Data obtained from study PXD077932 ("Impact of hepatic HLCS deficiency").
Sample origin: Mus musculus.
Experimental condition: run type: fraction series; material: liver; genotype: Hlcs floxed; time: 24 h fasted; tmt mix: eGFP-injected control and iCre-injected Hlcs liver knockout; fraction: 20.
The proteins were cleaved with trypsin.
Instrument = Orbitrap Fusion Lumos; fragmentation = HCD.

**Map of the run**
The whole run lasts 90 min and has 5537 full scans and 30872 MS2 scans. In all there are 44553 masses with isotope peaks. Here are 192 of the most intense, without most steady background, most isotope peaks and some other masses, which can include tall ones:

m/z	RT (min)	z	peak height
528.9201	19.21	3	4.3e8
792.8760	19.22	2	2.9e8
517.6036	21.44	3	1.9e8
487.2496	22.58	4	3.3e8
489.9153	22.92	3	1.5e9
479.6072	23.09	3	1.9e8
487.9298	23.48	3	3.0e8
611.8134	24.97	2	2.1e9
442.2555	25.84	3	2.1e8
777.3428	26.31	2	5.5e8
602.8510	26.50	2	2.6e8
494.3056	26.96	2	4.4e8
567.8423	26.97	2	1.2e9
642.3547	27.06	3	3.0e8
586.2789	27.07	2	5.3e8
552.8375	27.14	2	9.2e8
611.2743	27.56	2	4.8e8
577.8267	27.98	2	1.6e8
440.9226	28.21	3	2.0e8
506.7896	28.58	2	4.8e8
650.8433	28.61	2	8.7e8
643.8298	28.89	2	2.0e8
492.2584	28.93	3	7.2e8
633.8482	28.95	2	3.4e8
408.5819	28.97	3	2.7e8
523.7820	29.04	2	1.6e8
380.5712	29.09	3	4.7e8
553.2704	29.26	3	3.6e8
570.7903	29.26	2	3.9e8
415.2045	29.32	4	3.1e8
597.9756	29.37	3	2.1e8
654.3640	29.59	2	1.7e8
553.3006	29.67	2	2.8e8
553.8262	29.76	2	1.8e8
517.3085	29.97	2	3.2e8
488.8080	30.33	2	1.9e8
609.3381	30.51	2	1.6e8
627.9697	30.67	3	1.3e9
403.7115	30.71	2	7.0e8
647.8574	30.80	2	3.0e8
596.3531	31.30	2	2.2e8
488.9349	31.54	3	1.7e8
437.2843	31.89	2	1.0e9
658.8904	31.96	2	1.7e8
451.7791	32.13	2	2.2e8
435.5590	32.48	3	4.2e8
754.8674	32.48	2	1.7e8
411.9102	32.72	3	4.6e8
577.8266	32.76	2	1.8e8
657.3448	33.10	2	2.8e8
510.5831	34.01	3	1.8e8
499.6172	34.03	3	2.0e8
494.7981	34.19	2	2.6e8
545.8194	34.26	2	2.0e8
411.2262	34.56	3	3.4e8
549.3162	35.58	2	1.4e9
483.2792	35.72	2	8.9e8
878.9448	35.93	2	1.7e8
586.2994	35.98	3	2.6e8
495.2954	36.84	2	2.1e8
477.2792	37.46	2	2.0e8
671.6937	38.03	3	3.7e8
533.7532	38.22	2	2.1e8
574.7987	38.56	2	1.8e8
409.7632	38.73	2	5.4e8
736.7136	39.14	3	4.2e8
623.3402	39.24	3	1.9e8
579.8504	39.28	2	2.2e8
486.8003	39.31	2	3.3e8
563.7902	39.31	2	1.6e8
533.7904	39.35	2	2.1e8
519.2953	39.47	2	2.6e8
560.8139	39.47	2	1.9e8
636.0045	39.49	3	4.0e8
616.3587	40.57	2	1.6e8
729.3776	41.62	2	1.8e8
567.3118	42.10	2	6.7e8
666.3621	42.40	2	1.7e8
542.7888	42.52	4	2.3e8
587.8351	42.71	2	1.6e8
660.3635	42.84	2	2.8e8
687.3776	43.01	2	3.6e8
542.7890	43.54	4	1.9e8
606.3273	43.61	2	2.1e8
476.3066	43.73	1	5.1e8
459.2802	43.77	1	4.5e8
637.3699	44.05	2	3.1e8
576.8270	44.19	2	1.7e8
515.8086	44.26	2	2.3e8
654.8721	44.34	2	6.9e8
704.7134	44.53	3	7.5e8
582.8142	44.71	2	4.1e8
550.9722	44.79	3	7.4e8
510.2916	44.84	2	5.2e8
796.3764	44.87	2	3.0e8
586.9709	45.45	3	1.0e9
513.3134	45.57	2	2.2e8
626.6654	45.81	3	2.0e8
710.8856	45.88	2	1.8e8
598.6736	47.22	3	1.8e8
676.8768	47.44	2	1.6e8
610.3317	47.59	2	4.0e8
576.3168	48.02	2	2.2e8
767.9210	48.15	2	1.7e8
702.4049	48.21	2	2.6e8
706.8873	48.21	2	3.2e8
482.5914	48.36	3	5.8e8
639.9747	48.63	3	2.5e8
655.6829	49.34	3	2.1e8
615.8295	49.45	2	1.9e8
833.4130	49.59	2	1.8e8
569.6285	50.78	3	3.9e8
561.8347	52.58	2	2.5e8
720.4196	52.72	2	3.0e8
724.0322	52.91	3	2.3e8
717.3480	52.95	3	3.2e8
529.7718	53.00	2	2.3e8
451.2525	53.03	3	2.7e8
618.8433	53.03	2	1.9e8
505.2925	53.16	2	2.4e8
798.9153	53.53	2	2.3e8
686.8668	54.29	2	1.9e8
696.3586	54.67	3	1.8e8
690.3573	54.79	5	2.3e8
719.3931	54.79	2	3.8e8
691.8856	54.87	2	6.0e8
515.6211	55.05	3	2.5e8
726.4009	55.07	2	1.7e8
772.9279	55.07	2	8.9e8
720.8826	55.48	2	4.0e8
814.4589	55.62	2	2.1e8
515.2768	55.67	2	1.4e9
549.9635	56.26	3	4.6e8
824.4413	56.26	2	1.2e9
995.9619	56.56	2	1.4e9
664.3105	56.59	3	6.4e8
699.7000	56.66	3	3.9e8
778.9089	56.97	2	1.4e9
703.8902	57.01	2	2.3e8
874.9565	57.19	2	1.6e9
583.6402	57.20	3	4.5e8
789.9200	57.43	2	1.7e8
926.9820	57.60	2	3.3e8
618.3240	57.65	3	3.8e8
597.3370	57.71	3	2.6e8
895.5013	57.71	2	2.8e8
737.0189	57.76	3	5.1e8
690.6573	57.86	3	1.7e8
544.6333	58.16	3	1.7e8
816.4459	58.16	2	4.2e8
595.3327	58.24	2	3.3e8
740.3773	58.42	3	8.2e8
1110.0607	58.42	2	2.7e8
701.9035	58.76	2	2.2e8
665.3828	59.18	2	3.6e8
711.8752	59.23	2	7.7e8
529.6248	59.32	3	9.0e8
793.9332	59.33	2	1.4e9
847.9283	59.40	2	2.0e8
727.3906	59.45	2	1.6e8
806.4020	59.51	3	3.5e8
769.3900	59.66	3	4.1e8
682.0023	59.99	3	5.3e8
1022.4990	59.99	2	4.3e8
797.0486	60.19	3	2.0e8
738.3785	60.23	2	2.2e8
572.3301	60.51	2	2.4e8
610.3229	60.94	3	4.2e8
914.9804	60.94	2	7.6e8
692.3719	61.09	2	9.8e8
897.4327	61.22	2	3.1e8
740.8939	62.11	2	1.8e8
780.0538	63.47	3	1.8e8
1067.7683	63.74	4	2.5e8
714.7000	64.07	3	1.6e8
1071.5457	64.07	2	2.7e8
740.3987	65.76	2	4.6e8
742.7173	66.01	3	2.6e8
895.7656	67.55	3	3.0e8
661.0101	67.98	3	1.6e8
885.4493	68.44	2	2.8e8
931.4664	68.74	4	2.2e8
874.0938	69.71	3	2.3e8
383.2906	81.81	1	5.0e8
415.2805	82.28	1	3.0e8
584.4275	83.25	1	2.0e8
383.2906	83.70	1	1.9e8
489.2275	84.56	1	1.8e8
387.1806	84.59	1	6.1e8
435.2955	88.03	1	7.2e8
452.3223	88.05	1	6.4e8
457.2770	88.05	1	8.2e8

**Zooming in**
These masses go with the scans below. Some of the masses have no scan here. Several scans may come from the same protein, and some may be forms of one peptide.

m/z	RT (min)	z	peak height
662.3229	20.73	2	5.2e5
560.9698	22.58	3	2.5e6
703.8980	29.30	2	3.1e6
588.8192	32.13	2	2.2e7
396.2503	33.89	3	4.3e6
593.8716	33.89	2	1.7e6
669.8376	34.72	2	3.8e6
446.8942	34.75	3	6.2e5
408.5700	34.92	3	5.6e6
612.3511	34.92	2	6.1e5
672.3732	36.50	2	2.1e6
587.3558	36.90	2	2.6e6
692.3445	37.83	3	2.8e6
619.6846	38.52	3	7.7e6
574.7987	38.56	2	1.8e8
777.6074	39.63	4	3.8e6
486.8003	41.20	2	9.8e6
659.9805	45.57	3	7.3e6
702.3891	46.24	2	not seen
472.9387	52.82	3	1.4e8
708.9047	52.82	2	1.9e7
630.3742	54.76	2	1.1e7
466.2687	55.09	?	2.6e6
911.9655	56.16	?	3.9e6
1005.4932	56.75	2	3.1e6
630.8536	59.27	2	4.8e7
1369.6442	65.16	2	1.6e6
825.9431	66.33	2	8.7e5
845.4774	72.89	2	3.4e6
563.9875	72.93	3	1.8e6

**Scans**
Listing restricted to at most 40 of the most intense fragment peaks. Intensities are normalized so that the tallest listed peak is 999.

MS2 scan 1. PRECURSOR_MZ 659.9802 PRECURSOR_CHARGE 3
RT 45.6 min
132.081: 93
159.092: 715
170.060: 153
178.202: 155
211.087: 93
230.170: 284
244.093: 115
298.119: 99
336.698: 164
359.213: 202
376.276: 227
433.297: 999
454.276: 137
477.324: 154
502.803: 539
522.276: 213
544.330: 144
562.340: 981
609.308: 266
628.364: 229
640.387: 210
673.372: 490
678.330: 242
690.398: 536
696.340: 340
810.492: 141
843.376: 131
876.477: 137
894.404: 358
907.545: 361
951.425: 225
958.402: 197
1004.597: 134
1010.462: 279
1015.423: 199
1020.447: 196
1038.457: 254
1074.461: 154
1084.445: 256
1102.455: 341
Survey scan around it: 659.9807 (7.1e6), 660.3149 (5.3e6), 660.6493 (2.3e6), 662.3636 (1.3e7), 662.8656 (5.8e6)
Possible sequences: {"[TMT6plex]-EYSSM[Oxidation]DGSWQEGK[TMT6plex]": "99%"}
Protein: Sphingosine-1-phosphate lyase 1 (Sgpl1, Q8R0X7)
Ion assignments:
y1: 376.276
y2: 433.297
y3: 562.340
y4: 690.398
y5: 876.477
b1: 359.213
b2: 522.276
b3: 609.308
b4: 696.340
b5: 843.376
b6: 958.402
b7: 1015.423
b8: 1102.455
y3-H2O: 544.330
y4-NH3: 673.372
y4-H2O++: 336.698
b4-H2O: 678.330
b6-CH4SO: 894.404
b7-CH4SO: 951.425
b8-CH4SO: 1038.457
b8-H2O: 1084.445
a8: 1074.461
Imm-W: 159.092
whole tag: 230.170

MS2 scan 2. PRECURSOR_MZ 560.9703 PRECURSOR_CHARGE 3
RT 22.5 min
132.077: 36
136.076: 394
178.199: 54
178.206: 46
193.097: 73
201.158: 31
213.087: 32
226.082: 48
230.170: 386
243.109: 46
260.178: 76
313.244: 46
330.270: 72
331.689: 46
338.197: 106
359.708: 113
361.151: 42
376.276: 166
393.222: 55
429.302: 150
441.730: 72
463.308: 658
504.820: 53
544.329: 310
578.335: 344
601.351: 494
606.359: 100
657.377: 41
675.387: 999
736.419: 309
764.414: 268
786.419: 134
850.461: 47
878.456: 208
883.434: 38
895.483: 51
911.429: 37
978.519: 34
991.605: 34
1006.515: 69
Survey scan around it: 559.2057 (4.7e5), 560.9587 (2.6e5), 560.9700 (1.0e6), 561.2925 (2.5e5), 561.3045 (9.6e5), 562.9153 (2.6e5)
Possible sequences: {"K[TMT6plex]ADGYNQPDSK[TMT6plex]": "95%"}
Protein: Heterogeneous nuclear ribonucleoprotein Q (Hnrnpr, Q8VHM5)
Ion assignments:
y1: 376.276
y2: 463.308
y3: 578.335
y4: 675.387
y4++: 338.197
b2: 429.302
b3: 544.329
b4: 601.351
b5: 764.414
b6: 878.456
b7: 1006.515
y4-H2O: 657.377
y5-NH3: 786.419
y5-H2O++: 393.222
a1: 330.270
a5: 736.419
a6: 850.461
a7: 978.519
internal-PD: 213.087
internal-NQ: 243.109
Imm-Y: 136.076
whole tag: 230.170

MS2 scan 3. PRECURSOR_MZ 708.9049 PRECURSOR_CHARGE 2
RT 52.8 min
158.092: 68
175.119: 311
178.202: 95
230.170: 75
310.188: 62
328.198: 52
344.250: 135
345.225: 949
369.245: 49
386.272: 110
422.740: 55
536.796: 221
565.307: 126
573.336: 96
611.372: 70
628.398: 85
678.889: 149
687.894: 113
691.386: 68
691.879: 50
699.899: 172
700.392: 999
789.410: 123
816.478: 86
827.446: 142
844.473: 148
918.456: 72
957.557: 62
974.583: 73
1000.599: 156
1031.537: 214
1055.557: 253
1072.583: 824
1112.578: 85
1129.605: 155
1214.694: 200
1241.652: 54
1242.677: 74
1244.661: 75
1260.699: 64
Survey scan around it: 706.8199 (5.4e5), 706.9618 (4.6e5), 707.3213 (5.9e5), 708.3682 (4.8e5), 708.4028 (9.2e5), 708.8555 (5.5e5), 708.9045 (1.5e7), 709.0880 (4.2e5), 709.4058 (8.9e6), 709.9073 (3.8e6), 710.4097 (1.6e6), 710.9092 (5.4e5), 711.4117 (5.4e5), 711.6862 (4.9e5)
Possible sequences: {"[TMT6plex]-RLESELDGLR": "99%"}
Protein: 3-hydroxyanthranilate 3,4-dioxygenase (Haao, Q78JT3)
Ion assignments:
y1: 175.119
y3: 345.225
y5: 573.336
y7: 789.410
y8: 918.456
y9: 1031.537
b1: 386.272
b3: 628.398
b5: 844.473
b5++: 422.740
b6: 957.557
b7: 1072.583
b7++: 536.796
b8: 1129.605
b8++: 565.307
y1-NH3: 158.092
y3-NH3: 328.198
b3-NH3: 611.372
b5-NH3: 827.446
b7-NH3: 1055.557
b8-NH3: 1112.578
a5: 816.478
p-H2O++: 699.899
p-NH3++: 700.392
whole tag: 230.170

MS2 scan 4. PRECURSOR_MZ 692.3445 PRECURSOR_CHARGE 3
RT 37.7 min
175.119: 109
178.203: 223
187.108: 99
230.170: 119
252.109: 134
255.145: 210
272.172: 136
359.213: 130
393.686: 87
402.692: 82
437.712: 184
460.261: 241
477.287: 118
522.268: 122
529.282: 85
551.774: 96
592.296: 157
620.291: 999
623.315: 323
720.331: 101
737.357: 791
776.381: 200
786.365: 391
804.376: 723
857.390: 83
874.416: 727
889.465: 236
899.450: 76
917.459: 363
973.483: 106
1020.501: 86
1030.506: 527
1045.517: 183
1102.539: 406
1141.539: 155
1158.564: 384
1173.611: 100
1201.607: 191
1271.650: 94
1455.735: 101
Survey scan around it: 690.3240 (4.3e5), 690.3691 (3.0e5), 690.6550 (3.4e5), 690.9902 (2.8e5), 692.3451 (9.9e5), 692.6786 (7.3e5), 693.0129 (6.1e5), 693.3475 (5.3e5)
Possible sequences: {"[TMT6plex]-ETC[Carbamidomethyl]PSLQGVHNTSYPR": "99%"}
Protein: NAD-capped RNA hydrolase NUDT12 (Nudt12, Q9DCN1)
Ion assignments:
y1: 175.119
y2: 272.172
y4: 522.268
y5: 623.315
y6: 737.357
y7: 874.416
y7++: 437.712
y8: 973.483
y9: 1030.506
y10: 1158.564
y11: 1271.650
y13: 1455.735
b1: 359.213
b2: 460.261
b3: 620.291
b5: 804.376
b6: 917.459
b7: 1045.517
b8: 1102.539
b9: 1201.607
y2-NH3: 255.145
y6-NH3: 720.331
y7-NH3: 857.390
y10-NH3: 1141.539
b5-H2O: 786.365
b6-H2O: 899.450
a3: 592.296
a5: 776.381
a6: 889.465
a9: 1173.611
internal-HN: 252.109
whole tag: 230.170

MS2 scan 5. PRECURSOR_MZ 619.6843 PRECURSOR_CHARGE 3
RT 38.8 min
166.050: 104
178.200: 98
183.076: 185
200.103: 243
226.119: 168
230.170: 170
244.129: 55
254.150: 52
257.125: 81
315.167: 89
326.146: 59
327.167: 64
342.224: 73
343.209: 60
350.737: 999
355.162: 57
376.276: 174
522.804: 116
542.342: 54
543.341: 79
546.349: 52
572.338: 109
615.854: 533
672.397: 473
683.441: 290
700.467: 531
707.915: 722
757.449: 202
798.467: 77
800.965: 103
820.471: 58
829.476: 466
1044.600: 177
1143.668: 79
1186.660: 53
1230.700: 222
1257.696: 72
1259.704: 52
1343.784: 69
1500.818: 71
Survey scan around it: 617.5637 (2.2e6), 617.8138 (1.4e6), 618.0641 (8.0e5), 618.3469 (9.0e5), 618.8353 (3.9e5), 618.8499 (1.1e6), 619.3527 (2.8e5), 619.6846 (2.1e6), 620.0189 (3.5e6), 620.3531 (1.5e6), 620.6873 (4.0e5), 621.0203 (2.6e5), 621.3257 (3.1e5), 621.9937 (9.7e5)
Possible sequences: {"AQGSVALSVTQDPARK[TMT6plex]": "99%"}
Protein: 3-hydroxyanthranilate 3,4-dioxygenase (Haao, Q78JT3)
Ion assignments:
y1: 376.276
y4: 700.467
y4++: 350.737
y7: 1044.600
y7++: 522.804
y8: 1143.668
y8++: 572.338
y9: 1230.700
y9++: 615.854
y10: 1343.784
y10++: 672.397
y11++: 707.915
y12++: 757.449
y13++: 800.965
y14++: 829.476
b2: 200.103
b3: 257.125
y4-NH3: 683.441
y4-NH3++: 342.224
y5-NH3: 798.467
y14-H2O++: 820.471
b2-NH3: 183.076
b4-H2O: 326.146
internal-GSV-H2O: 226.119
internal-GSV: 244.129
internal-GSVA: 315.167
whole tag: 230.170

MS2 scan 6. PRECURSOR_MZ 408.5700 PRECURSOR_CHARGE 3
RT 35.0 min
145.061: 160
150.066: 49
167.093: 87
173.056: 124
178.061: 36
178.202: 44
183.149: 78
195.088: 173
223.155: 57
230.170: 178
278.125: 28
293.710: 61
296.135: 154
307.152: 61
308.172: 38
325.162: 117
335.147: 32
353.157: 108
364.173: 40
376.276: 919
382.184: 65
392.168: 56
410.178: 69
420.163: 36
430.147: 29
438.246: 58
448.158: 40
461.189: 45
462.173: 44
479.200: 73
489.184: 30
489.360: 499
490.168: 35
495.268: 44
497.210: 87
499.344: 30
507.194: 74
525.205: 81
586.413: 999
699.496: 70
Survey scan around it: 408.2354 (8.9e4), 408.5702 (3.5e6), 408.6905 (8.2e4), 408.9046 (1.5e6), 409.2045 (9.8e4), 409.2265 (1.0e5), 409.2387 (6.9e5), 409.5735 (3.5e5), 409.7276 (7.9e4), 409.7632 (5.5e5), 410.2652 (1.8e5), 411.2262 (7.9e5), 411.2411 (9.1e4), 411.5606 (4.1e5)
Possible sequences: {"DGGTGHIPLK[TMT6plex]": "99%"}
Protein: SPRY domain-containing protein 7 (Spryd7, Q3TFQ1)
Ion assignments:
y1: 376.276
y2: 489.360
y3: 586.413
y3++: 293.710
y4: 699.496
b2: 173.056
b6: 525.205
b6-H2O: 507.194
a2: 145.061
a6: 497.210
internal-GH-CO: 167.093
internal-GH: 195.088
internal-TGH-H2O: 278.125
internal-TGH: 296.135
internal-GHI: 308.172
internal-GTGH: 353.157
whole tag: 230.170

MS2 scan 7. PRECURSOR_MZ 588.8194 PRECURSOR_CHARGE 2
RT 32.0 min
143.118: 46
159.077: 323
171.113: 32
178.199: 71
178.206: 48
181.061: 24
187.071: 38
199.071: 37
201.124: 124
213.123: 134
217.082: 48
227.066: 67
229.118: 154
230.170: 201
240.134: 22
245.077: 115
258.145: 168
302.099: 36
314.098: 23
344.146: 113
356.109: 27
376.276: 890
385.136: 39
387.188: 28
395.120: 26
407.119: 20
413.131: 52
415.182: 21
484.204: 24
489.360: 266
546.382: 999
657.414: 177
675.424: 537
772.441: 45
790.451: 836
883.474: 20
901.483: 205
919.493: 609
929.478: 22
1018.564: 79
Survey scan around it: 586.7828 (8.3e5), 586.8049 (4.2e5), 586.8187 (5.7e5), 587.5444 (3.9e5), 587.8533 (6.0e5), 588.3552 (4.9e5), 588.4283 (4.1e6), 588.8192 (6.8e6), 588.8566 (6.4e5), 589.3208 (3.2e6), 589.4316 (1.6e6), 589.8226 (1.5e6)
Possible sequences: {"SAVEDEGLK[TMT6plex]": "99%"}
Protein: Heat shock 70 kDa protein 1A (Hspa1a, Q61696) (or a close relative)
Ion assignments:
y1: 376.276
y2: 489.360
y3: 546.382
y4: 675.424
y5: 790.451
y6: 919.493
y7: 1018.564
b2: 159.077
b3: 258.145
b4: 387.188
y4-H2O: 657.414
y5-H2O: 772.441
y6-H2O: 901.483
b3-H2O: 240.134
b5-H2O: 484.204
internal-AV-CO: 143.118
internal-AV: 171.113
internal-EG: 187.071
internal-VE-CO: 201.124
internal-ED-CO: 217.082
internal-ED-H2O: 227.066
internal-VE: 229.118
internal-ED: 245.077
internal-DEG: 302.099
internal-VED: 344.146
internal-AVED: 415.182
whole tag: 230.170

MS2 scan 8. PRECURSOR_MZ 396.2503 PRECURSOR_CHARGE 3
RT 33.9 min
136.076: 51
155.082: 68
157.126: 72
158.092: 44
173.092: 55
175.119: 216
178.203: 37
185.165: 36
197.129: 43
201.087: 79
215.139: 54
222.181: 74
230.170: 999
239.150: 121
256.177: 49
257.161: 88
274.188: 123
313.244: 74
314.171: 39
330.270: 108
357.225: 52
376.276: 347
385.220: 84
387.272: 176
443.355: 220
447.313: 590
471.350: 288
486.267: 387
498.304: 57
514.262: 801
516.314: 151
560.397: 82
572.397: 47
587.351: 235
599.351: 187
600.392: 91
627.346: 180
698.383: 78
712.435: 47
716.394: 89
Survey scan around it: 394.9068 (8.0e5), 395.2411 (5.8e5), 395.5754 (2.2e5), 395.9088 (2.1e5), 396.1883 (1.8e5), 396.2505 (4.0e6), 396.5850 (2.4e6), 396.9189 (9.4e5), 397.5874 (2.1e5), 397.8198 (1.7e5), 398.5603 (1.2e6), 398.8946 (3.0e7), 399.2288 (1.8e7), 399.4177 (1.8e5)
Possible sequences: {"K[TMT6plex]LEAEIVR": "95%"}
Protein: Sphingosine-1-phosphate lyase 1 (Sgpl1, Q8R0X7)
Ion assignments:
y1: 175.119
y2: 274.188
y3: 387.272
y4: 516.314
y5: 587.351
y6: 716.394
b2: 471.350
b3: 600.392
y1-NH3: 158.092
y2-H2O: 256.177
y2-NH3: 257.161
y4-H2O: 498.304
y6-H2O: 698.383
a1: 330.270
a2: 443.355
a3: 572.397
internal-LEA: 314.171
whole tag: 230.170

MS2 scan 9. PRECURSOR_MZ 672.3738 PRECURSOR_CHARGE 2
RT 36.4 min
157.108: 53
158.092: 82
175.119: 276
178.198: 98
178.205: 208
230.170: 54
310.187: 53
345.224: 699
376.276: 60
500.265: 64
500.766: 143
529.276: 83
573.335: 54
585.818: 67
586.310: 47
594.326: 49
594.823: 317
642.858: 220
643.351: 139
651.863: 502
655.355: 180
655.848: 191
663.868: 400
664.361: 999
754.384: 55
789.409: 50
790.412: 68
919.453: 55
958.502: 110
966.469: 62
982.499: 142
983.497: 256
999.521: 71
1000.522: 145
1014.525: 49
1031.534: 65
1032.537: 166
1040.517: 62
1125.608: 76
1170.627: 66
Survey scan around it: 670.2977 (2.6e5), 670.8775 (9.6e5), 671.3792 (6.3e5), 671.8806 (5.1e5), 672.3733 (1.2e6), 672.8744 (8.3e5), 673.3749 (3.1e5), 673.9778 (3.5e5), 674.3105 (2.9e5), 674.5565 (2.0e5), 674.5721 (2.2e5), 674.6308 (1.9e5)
Compared with scan 3, this peptide measures about 73.06 Da lighter. Recurring here: scan 3's y1, y3, y5, y7 and y9. Moved by the same mass, divided by the ion's charge: that scan's b7 to 999.521 (b8 here), b7++ to 500.265 (b8++ here).
Possible sequences: {"RRLESELDGLR": "99%"}
Protein: 3-hydroxyanthranilate 3,4-dioxygenase (Haao, Q78JT3)
Ion assignments:
y1: 175.119
y3: 345.224
y5: 573.335
y7: 789.409
y9: 1031.534
y10++: 594.326
b8: 999.521
b8++: 500.265
y1-H2O: 157.108
y1-NH3: 158.092
b6-NH3: 754.384
b8-NH3: 982.499

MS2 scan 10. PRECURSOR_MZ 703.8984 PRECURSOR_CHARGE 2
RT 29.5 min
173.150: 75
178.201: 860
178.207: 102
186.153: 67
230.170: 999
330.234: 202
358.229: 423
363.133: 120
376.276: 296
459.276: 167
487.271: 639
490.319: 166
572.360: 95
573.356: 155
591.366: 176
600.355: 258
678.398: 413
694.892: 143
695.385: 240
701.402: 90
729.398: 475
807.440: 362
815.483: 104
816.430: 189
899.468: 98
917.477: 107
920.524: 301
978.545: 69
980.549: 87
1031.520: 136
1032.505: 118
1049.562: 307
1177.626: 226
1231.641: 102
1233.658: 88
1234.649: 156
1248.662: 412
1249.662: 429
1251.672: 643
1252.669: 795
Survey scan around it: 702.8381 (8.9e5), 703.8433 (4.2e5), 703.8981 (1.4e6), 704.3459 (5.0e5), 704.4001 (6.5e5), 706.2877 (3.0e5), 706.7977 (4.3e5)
Possible sequences: {"[TMT6plex]-QEIESTNK[TMT6plex]": "99%"}
Protein: Intersectin-1 (Itsn1, Q9Z0R4)
Ion assignments:
y1: 376.276
y2: 490.319
y3: 591.366
y4: 678.398
y5: 807.440
y6: 920.524
y7: 1049.562
b1: 358.229
b2: 487.271
b3: 600.355
b4: 729.398
b5: 816.430
b6: 917.477
b7: 1031.520
y3-H2O: 573.356
b6-H2O: 899.468
a1: 330.234
a2: 459.276
a3: 572.360
a4: 701.402
p-H2O++: 694.892
p-NH3++: 695.385
whole tag: 230.170

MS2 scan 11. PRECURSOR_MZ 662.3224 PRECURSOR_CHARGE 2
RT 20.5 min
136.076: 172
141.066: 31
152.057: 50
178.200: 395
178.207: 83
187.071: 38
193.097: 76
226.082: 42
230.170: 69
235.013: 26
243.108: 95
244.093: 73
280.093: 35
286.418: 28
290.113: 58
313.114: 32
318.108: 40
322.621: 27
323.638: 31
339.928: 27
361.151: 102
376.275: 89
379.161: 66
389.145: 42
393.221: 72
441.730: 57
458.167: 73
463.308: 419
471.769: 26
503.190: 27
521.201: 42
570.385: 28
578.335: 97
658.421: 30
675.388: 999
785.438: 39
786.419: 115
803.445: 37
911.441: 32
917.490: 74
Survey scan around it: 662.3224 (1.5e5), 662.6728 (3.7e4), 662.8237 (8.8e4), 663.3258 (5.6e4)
Relative to scan 2, the neutral mass is about 357.26 Da lighter. The peaks in common include scan 2's y1, y2, y3 and y4. Shifted by that mass: scan 2's b3 to 187.071 (b2 here), b4 to 244.093 (b3 here), b6 to 521.201 (b5 here).
Possible sequences: {"ADGYNQPDSK[TMT6plex]": "99%"}
Protein: Heterogeneous nuclear ribonucleoprotein Q (Hnrnpr, Q8VHM5)
Ion assignments:
y1: 376.275
y2: 463.308
y3: 578.335
y4: 675.388
y5: 803.445
y6: 917.490
b2: 187.071
b3: 244.093
b5: 521.201
y5-H2O: 785.438
y5-NH3: 786.419
y5-H2O++: 393.221
b3-H2O: 226.082
b4-H2O: 389.145
b5-H2O: 503.190
internal-NQ: 243.108
Imm-Y: 136.076
whole tag: 230.170

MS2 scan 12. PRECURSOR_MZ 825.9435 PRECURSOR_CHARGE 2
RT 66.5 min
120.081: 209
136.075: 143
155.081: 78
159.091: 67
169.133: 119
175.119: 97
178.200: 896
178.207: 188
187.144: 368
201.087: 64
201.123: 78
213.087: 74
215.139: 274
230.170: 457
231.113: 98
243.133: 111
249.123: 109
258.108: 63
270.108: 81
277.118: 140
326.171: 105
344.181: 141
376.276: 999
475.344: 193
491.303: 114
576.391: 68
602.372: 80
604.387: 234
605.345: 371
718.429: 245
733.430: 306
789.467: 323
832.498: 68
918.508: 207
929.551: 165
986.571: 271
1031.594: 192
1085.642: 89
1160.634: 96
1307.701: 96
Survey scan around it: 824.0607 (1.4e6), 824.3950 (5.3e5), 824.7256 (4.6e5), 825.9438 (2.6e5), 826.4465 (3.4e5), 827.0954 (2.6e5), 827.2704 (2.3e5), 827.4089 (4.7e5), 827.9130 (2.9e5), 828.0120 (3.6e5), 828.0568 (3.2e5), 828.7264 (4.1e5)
Possible sequences: {"TLEFELEALNDK[TMT6plex]": "99%"}
Protein: Intersectin-1 (Itsn1, Q9Z0R4)
Ion assignments:
y1: 376.276
y2: 491.303
y3: 605.345
y4: 718.429
y5: 789.467
y6: 918.508
y7: 1031.594
y8: 1160.634
y9: 1307.701
b2: 215.139
b3: 344.181
b3-H2O: 326.171
a2: 187.144
internal-EA: 201.087
internal-LE: 243.133
internal-EF-CO: 249.123
internal-EF: 277.118
Imm-F: 120.081
whole tag: 230.170

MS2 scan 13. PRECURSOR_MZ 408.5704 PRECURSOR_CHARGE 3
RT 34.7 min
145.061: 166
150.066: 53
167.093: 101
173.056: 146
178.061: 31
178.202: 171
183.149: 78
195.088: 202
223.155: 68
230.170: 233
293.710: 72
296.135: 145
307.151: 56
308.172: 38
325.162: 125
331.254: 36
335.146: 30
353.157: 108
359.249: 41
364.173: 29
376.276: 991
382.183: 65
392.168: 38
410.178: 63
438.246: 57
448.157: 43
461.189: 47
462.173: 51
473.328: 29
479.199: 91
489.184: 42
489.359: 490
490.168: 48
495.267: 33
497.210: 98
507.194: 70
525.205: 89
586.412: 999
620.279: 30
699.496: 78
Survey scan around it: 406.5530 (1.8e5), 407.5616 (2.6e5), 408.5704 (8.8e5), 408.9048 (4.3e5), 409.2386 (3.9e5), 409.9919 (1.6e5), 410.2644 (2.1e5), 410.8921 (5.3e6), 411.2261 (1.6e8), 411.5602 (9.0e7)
Same precursor as scan 6 and at about the same time. Shared peaks include scan 6's b2, b6, y1, y2, y3, y3++ and y4.
Possible sequences: {"DGGTGHIPLK[TMT6plex]": "99%"}
Protein: SPRY domain-containing protein 7 (Spryd7, Q3TFQ1)
Ion assignments:
y1: 376.276
y2: 489.359
y3: 586.412
y3++: 293.710
y4: 699.496
b2: 173.056
b6: 525.205
y1-NH3: 359.249
b6-H2O: 507.194
b7-H2O: 620.279
a2: 145.061
a6: 497.210
internal-GH-CO: 167.093
internal-GH: 195.088
internal-TGH: 296.135
internal-GHI: 308.172
internal-GTGH: 353.157
whole tag: 230.170

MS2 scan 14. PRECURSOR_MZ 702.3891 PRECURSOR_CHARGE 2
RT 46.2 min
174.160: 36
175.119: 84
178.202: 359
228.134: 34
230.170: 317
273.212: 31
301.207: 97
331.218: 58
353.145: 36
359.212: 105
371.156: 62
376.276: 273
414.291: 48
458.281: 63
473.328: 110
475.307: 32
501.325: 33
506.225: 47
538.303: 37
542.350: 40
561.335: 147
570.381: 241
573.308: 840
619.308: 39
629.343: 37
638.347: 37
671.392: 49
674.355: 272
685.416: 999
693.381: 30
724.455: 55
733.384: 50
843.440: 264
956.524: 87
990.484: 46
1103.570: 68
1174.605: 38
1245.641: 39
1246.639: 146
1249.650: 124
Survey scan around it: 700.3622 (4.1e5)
Possible sequences: {"[TMT6plex]-ALQEGDLVSSR": "99%"}
Protein: Exocyst complex component 1 (Exoc1, Q8R3S6)
Ion assignments:
y1: 175.119
y5: 561.335
y7: 733.384
y9: 990.484
y10: 1103.570
b1: 301.207
b2: 414.291
b3: 542.350
b4: 671.392
b6: 843.440
b7: 956.524
a1: 273.212
p-H2O++: 693.381
whole tag: 230.170

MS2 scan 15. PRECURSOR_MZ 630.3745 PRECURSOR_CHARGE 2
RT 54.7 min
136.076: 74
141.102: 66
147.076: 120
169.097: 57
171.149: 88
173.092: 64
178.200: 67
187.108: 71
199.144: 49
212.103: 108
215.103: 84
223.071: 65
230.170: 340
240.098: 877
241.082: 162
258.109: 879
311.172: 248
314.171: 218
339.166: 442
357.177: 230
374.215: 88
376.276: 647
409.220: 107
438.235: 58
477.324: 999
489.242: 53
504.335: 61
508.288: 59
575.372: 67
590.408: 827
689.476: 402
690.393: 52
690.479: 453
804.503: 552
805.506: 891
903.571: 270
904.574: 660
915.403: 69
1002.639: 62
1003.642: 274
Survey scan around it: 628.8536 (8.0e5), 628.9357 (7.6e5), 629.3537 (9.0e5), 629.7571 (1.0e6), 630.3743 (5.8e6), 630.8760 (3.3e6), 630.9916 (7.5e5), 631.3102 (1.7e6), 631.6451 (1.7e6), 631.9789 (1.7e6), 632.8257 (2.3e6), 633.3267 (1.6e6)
Possible sequences: {"EQVVDVLTK[TMT6plex]": "99%"}
Protein: NAD-capped RNA hydrolase NUDT12 (Nudt12, Q9DCN1)
Ion assignments:
y1: 376.276
y2: 477.324
y3: 590.408
y4: 689.476
y5: 804.503
y6: 903.571
y7: 1002.639
b2: 258.109
b3: 357.177
b2-H2O: 240.098
b2-NH3: 241.082
b3-H2O: 339.166
b4-H2O: 438.235
internal-VV-CO: 171.149
internal-VD-CO: 187.108
internal-VV: 199.144
internal-VD: 215.103
internal-VVD: 314.171
whole tag: 230.170

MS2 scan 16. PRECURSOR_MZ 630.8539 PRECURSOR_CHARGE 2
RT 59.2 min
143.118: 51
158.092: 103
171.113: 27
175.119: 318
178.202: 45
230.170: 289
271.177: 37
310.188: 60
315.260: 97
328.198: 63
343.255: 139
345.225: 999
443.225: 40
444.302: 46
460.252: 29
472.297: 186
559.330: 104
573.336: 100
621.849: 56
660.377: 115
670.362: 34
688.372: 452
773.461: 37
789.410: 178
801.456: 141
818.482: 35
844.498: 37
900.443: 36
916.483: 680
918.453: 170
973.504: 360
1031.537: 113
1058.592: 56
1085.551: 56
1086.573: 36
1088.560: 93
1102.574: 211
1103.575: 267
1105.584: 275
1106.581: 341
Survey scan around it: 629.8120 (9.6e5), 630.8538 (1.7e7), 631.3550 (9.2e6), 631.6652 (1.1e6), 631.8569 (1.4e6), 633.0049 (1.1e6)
Against scan 9, the neutral mass is about 83.04 Da lighter. Recurring here: scan 9's y1, y3, y5 and y7. Moved by the same mass: that scan's b8 to 916.483 (b6 here).
Possible sequences: {"[TMT6plex]-LESELDGLR": "99%"}
Protein: 3-hydroxyanthranilate 3,4-dioxygenase (Haao, Q78JT3)
Ion assignments:
y1: 175.119
y3: 345.225
y4: 460.252
y5: 573.336
y7: 789.410
y8: 918.453
b1: 343.255
b2: 472.297
b3: 559.330
b4: 688.372
b5: 801.456
b6: 916.483
b7: 973.504
y1-NH3: 158.092
y2-NH3: 271.177
y3-NH3: 328.198
y4-NH3: 443.225
y8-H2O: 900.443
b4-H2O: 670.362
a1: 315.260
a2: 444.302
a4: 660.377
a5: 773.461
p-H2O++: 621.849
internal-GL-CO: 143.118
internal-GL: 171.113
whole tag: 230.170

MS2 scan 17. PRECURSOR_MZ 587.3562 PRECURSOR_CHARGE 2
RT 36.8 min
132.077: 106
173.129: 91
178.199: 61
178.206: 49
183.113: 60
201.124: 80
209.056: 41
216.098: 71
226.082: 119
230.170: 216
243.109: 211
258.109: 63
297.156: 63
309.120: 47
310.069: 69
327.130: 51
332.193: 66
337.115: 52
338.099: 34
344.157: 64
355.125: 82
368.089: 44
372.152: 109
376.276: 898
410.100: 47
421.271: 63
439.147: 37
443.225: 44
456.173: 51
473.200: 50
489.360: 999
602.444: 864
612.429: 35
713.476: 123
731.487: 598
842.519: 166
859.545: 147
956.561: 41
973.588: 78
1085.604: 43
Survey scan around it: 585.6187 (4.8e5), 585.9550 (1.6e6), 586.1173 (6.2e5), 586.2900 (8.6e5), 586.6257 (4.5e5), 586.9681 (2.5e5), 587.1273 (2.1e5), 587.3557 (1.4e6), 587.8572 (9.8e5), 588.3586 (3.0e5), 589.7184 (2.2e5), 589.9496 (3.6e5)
Possible sequences: {"VTNQELLK[TMT6plex]": "99%"}
Protein: Transmembrane protein 214 (Tmem214, Q8BM55)
Ion assignments:
y1: 376.276
y2: 489.360
y3: 602.444
y4: 731.487
y5: 859.545
y6: 973.588
b2: 201.124
b4: 443.225
y4-H2O: 713.476
y5-NH3: 842.519
y5-H2O++: 421.271
y6-NH3: 956.561
b2-H2O: 183.113
b3-H2O: 297.156
a2: 173.129
internal-TN: 216.098
internal-NQ: 243.109
internal-QE: 258.109
internal-TNQ: 344.157
internal-NQE: 372.152
internal-TNQE: 473.200
whole tag: 230.170

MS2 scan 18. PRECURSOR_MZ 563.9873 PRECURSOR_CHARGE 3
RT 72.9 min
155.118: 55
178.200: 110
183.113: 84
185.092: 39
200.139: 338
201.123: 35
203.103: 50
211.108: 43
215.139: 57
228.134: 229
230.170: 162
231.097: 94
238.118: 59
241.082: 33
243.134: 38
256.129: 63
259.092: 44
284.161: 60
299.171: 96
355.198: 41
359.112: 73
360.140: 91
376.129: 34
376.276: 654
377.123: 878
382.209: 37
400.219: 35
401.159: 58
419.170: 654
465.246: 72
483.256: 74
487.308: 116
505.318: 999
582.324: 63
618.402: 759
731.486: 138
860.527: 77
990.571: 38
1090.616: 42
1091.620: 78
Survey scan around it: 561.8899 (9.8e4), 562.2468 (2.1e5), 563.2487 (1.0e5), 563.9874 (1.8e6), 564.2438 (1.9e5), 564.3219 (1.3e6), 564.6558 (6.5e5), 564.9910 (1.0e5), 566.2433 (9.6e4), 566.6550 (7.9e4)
Possible sequences: {"NLATTVTEEILEK[TMT6plex]": "99%"}
Protein: Heterogeneous nuclear ribonucleoprotein Q (Hnrnpr, Q8VHM5)
Ion assignments:
y1: 376.276
y2: 505.318
y3: 618.402
y4: 731.486
y5: 860.527
y7: 1090.616
b2: 228.134
b3: 299.171
b4: 400.219
y2-H2O: 487.308
b2-NH3: 211.108
b4-H2O: 382.209
b5-H2O: 483.256
b6-H2O: 582.324
a2: 200.139
internal-TV-H2O: 183.113
internal-TT-H2O: 185.092
internal-TV: 201.123
internal-TT: 203.103
internal-EI-CO: 215.139
internal-TE: 231.097
internal-EE-H2O: 241.082
internal-EI: 243.134
internal-EE: 259.092
internal-TEE: 360.140
whole tag: 230.170

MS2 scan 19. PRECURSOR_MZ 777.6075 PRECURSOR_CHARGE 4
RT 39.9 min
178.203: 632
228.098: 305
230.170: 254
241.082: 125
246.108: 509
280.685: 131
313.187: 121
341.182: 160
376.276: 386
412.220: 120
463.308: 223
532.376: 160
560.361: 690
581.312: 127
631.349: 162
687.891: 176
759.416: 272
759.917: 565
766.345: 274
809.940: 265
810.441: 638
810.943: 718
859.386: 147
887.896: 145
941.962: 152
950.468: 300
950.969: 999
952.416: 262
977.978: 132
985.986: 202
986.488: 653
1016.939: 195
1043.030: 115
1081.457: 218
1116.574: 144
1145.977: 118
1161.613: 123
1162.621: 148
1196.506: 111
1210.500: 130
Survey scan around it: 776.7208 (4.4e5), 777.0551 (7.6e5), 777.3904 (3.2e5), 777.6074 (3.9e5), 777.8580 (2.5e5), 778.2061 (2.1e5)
Possible sequences: {"[TMT6plex]-RREDEDEENEWGEEEEEQPSK[TMT6plex]": "99%"}
Protein: Spliceosome associated factor 3, U4/U6 recycling protein (Sart3, Q9JLI8)
Ion assignments:
y1: 376.276
y2: 463.308
y3: 560.361
y3++: 280.685
b10++: 766.345
b11++: 859.386
b12++: 887.896
b13++: 952.416
b14++: 1016.939
b15++: 1081.457
b16++: 1145.977
b17++: 1210.500
whole tag: 230.170

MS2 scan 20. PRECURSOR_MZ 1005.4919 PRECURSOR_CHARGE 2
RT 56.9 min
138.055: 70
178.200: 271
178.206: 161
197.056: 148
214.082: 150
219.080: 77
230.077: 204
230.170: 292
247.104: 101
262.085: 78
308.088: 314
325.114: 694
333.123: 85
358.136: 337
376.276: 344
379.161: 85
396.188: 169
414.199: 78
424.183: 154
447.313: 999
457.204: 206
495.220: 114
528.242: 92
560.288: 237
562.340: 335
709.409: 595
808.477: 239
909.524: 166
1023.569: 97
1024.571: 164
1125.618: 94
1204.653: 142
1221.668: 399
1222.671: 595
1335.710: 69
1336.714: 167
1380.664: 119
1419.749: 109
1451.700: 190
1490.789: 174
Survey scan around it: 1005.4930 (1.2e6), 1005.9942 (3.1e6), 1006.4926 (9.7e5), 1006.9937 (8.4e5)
Possible sequences: {"[TMT6plex]-SQDAPATFAFSPEEQR": "60%", "[TMT6plex]-SYESMC[Carbamidomethyl]EYQRAK[TMT6plex]": "10%"}
Protein: Cell surface hyaluronidase (Cemip2, Q5FWI3), if the peptide is right
Ion assignments (top candidate):
b3: 560.288
whole tag: 230.170

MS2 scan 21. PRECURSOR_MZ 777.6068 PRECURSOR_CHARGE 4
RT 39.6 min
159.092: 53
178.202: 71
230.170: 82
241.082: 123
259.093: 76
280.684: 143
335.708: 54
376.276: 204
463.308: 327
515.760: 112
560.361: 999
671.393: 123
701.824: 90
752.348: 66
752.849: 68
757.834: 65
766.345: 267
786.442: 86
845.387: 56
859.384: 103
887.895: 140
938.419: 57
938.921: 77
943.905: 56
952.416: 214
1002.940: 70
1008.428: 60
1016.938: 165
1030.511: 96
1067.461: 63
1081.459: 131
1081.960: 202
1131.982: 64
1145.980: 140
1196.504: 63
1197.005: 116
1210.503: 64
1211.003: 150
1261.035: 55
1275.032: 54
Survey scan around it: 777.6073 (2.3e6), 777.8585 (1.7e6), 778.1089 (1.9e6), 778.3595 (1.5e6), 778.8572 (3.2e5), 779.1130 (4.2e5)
Same precursor as scan 19 and at about the same time. The peaks in common include that scan's b14++, b15++, b16++, b17++, y1, y2, y3 and y3++.
Possible sequences: {"[TMT6plex]-RREDEDEENEWGEEEEEQPSK[TMT6plex]": "99%"}
Protein: Spliceosome associated factor 3, U4/U6 recycling protein (Sart3, Q9JLI8)
Ion assignments:
y1: 376.276
y2: 463.308
y3: 560.361
y3++: 280.684
b4: 786.442
b6: 1030.511
b6++: 515.760
b9++: 701.824
b10++: 766.345
b11++: 859.384
b12++: 887.895
b13++: 952.416
b14++: 1016.938
b15++: 1081.459
b16++: 1145.980
b17++: 1210.503
y4-NH3: 671.393
y4-H2O++: 335.708
b10-NH3++: 757.834
b13-NH3++: 943.905
b14-NH3++: 1008.428
internal-EE-H2O: 241.082
internal-EE: 259.093
Imm-W: 159.092
whole tag: 230.170
b15++ 13C: 1081.960
b17++ 13C: 1211.003

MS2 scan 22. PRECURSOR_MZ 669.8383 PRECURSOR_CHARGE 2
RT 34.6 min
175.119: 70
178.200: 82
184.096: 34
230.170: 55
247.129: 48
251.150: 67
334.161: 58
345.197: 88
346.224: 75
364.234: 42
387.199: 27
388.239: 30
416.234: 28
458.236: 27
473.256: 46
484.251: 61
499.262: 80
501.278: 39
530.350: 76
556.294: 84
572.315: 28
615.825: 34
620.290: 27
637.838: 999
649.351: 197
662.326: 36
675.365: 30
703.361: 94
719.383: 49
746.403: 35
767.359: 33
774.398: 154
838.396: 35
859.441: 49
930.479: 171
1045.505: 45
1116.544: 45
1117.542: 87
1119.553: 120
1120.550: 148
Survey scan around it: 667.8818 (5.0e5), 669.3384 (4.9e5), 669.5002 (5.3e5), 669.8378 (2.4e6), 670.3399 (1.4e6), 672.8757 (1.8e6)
Possible sequences: {"[TMT6plex]-DAGM[Oxidation]FAPTQR": "99%"}
Protein: Choline-phosphate cytidylyltransferase A (Pcyt1a, P49586)
Ion assignments:
y1: 175.119
y4: 501.278
y5: 572.315
y6: 719.383
b1: 345.197
b2: 416.234
b3: 473.256
b4: 620.290
b5: 767.359
b6: 838.396
y3-NH3: 387.199
y4-NH3: 484.251
y8-CH4SO: 859.441
y9-CH4SO: 930.479
b4-CH4SO: 556.294
b5-CH4SO: 703.361
b6-CH4SO: 774.398
a2: 388.239
p-CH4SO++: 637.838
whole tag: 230.170

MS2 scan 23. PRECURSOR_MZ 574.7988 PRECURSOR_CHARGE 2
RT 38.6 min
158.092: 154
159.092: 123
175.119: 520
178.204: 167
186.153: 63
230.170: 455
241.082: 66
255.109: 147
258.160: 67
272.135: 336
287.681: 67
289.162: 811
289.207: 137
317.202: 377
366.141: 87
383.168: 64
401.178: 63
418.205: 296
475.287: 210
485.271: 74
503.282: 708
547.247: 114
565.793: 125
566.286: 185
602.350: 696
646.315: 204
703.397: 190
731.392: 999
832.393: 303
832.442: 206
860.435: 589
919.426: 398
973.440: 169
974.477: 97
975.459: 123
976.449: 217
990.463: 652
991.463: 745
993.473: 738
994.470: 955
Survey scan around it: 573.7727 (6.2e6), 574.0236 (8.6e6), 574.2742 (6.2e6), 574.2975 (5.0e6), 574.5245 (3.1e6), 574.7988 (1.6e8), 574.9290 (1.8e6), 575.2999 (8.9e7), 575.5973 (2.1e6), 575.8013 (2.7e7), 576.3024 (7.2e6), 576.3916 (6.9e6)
Possible sequences: {"[TMT6plex]-SWVEENR": "99%"}
Protein: 3-hydroxyanthranilate 3,4-dioxygenase (Haao, Q78JT3)
Ion assignments:
y1: 175.119
y2: 289.162
y3: 418.205
y4: 547.247
y5: 646.315
y6: 832.393
b1: 317.202
b2: 503.282
b3: 602.350
b4: 731.392
b5: 860.435
b6: 974.477
y1-NH3: 158.092
y2-NH3: 272.135
y3-NH3: 401.178
b2-H2O: 485.271
a1: 289.207
a2: 475.287
a4: 703.397
a5: 832.442
p-H2O++: 565.793
p-NH3++: 566.286
Imm-W: 159.092
whole tag: 230.170

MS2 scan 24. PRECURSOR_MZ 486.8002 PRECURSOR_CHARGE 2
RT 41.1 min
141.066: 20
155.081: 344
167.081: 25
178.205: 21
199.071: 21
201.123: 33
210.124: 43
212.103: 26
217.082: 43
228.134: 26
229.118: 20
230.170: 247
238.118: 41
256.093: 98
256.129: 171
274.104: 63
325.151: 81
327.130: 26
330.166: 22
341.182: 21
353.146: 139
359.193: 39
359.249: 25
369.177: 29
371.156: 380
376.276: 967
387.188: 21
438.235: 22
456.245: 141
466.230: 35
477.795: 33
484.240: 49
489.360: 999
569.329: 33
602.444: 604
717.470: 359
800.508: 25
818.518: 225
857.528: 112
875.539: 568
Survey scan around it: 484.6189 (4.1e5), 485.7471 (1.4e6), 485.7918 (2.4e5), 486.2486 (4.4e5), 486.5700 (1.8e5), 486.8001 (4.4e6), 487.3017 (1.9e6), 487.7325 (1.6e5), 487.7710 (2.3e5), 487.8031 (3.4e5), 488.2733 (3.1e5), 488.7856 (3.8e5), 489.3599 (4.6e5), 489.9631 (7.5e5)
Possible sequences: {"PGTDLLK[TMT6plex]": "99%"}
Protein: Sphingosine-1-phosphate lyase 1 (Sgpl1, Q8R0X7)
Ion assignments:
y1: 376.276
y2: 489.360
y3: 602.444
y4: 717.470
y5: 818.518
y6: 875.539
b2: 155.081
b3: 256.129
b4: 371.156
b5: 484.240
y1-NH3: 359.249
y5-H2O: 800.508
y6-H2O: 857.528
b3-H2O: 238.118
b4-H2O: 353.146
b5-H2O: 466.230
a3: 228.134
a5: 456.245
p-H2O++: 477.795
internal-TD-H2O: 199.071
internal-DL-CO: 201.123
internal-TD: 217.082
internal-DL: 229.118
internal-GTD-H2O: 256.093
internal-GTD: 274.104
internal-TDL: 330.166
internal-GTDL: 387.188
whole tag: 230.170

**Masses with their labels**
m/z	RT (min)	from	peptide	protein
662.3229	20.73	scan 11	ADGYNQPDSK[TMT6plex]	Hnrnpr
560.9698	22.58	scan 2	K[TMT6plex]ADGYNQPDSK[TMT6plex]	Hnrnpr
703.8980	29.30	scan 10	[TMT6plex]-QEIESTNK[TMT6plex]	Itsn1
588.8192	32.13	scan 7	SAVEDEGLK[TMT6plex]	Hspa1a (or a close relative)
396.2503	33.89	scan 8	K[TMT6plex]LEAEIVR	Sgpl1
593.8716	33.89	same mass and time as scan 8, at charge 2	K[TMT6plex]LEAEIVR	Sgpl1
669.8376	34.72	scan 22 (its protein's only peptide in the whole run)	[TMT6plex]-DAGM[Oxidation]FAPTQR	Pcyt1a (rests on one peptide)
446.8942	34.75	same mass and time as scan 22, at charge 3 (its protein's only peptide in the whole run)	[TMT6plex]-DAGM[Oxidation]FAPTQR	Pcyt1a (rests on one peptide)
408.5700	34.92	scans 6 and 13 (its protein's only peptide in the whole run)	DGGTGHIPLK[TMT6plex]	Spryd7 (rests on one peptide)
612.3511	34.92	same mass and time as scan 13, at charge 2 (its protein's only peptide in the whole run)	DGGTGHIPLK[TMT6plex]	Spryd7 (rests on one peptide)
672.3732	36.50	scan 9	RRLESELDGLR	Haao
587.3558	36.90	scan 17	VTNQELLK[TMT6plex]	Tmem214
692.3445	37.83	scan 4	[TMT6plex]-ETC[Carbamidomethyl]PSLQGVHNTSYPR	Nudt12
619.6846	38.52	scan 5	AQGSVALSVTQDPARK[TMT6plex]	Haao
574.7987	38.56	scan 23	[TMT6plex]-SWVEENR	Haao
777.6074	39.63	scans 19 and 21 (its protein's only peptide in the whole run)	[TMT6plex]-RREDEDEENEWGEEEEEQPSK[TMT6plex]	Sart3 (rests on one peptide)
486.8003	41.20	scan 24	PGTDLLK[TMT6plex]	Sgpl1
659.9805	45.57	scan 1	[TMT6plex]-EYSSM[Oxidation]DGSWQEGK[TMT6plex]	Sgpl1
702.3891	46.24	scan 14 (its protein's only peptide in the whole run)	[TMT6plex]-ALQEGDLVSSR	Exoc1 (rests on one peptide)
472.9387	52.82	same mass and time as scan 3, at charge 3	[TMT6plex]-RLESELDGLR	Haao
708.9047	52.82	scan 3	[TMT6plex]-RLESELDGLR	Haao
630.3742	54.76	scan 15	EQVVDVLTK[TMT6plex]	Nudt12
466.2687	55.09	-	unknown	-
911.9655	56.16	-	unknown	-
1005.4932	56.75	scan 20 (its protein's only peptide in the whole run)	[TMT6plex]-SQDAPATFAFSPEEQR (uncertain)	Cemip2, if the peptide is right (rests on one peptide)
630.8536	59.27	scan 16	[TMT6plex]-LESELDGLR	Haao
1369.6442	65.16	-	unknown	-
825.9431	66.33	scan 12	TLEFELEALNDK[TMT6plex]	Itsn1
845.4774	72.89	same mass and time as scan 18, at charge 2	NLATTVTEEILEK[TMT6plex]	Hnrnpr
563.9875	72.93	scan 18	NLATTVTEEILEK[TMT6plex]	Hnrnpr

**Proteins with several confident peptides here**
- Scans 1, 8 and 24: 3 peptides of Sphingosine-1-phosphate lyase 1 (Sgpl1, Q8R0X7). These scans cover residues 2-8, 132-144 and 183-190 of its 568 residues.
- Scans 2, 11 and 18: 3 peptides of Heterogeneous nuclear ribonucleoprotein Q (Hnrnpr, Q8VHM5). These scans cover residues 347-359 and 573-583 of its 632 residues.
- Scans 3, 5, 9, 16 and 23: 5 peptides of 3-hydroxyanthranilate 3,4-dioxygenase (Haao, Q78JT3). These scans cover residues 9-15, 107-117 and 267-282 of its 286 residues.
- Scans 4 and 15: 2 peptides of NAD-capped RNA hydrolase NUDT12 (Nudt12, Q9DCN1). These scans cover residues 305-320 and 425-433 of its 462 residues.
- Scans 10 and 12: 2 peptides of Intersectin-1 (Itsn1, Q9Z0R4). These scans cover residues 476-487 and 507-514 of its 1714 residues.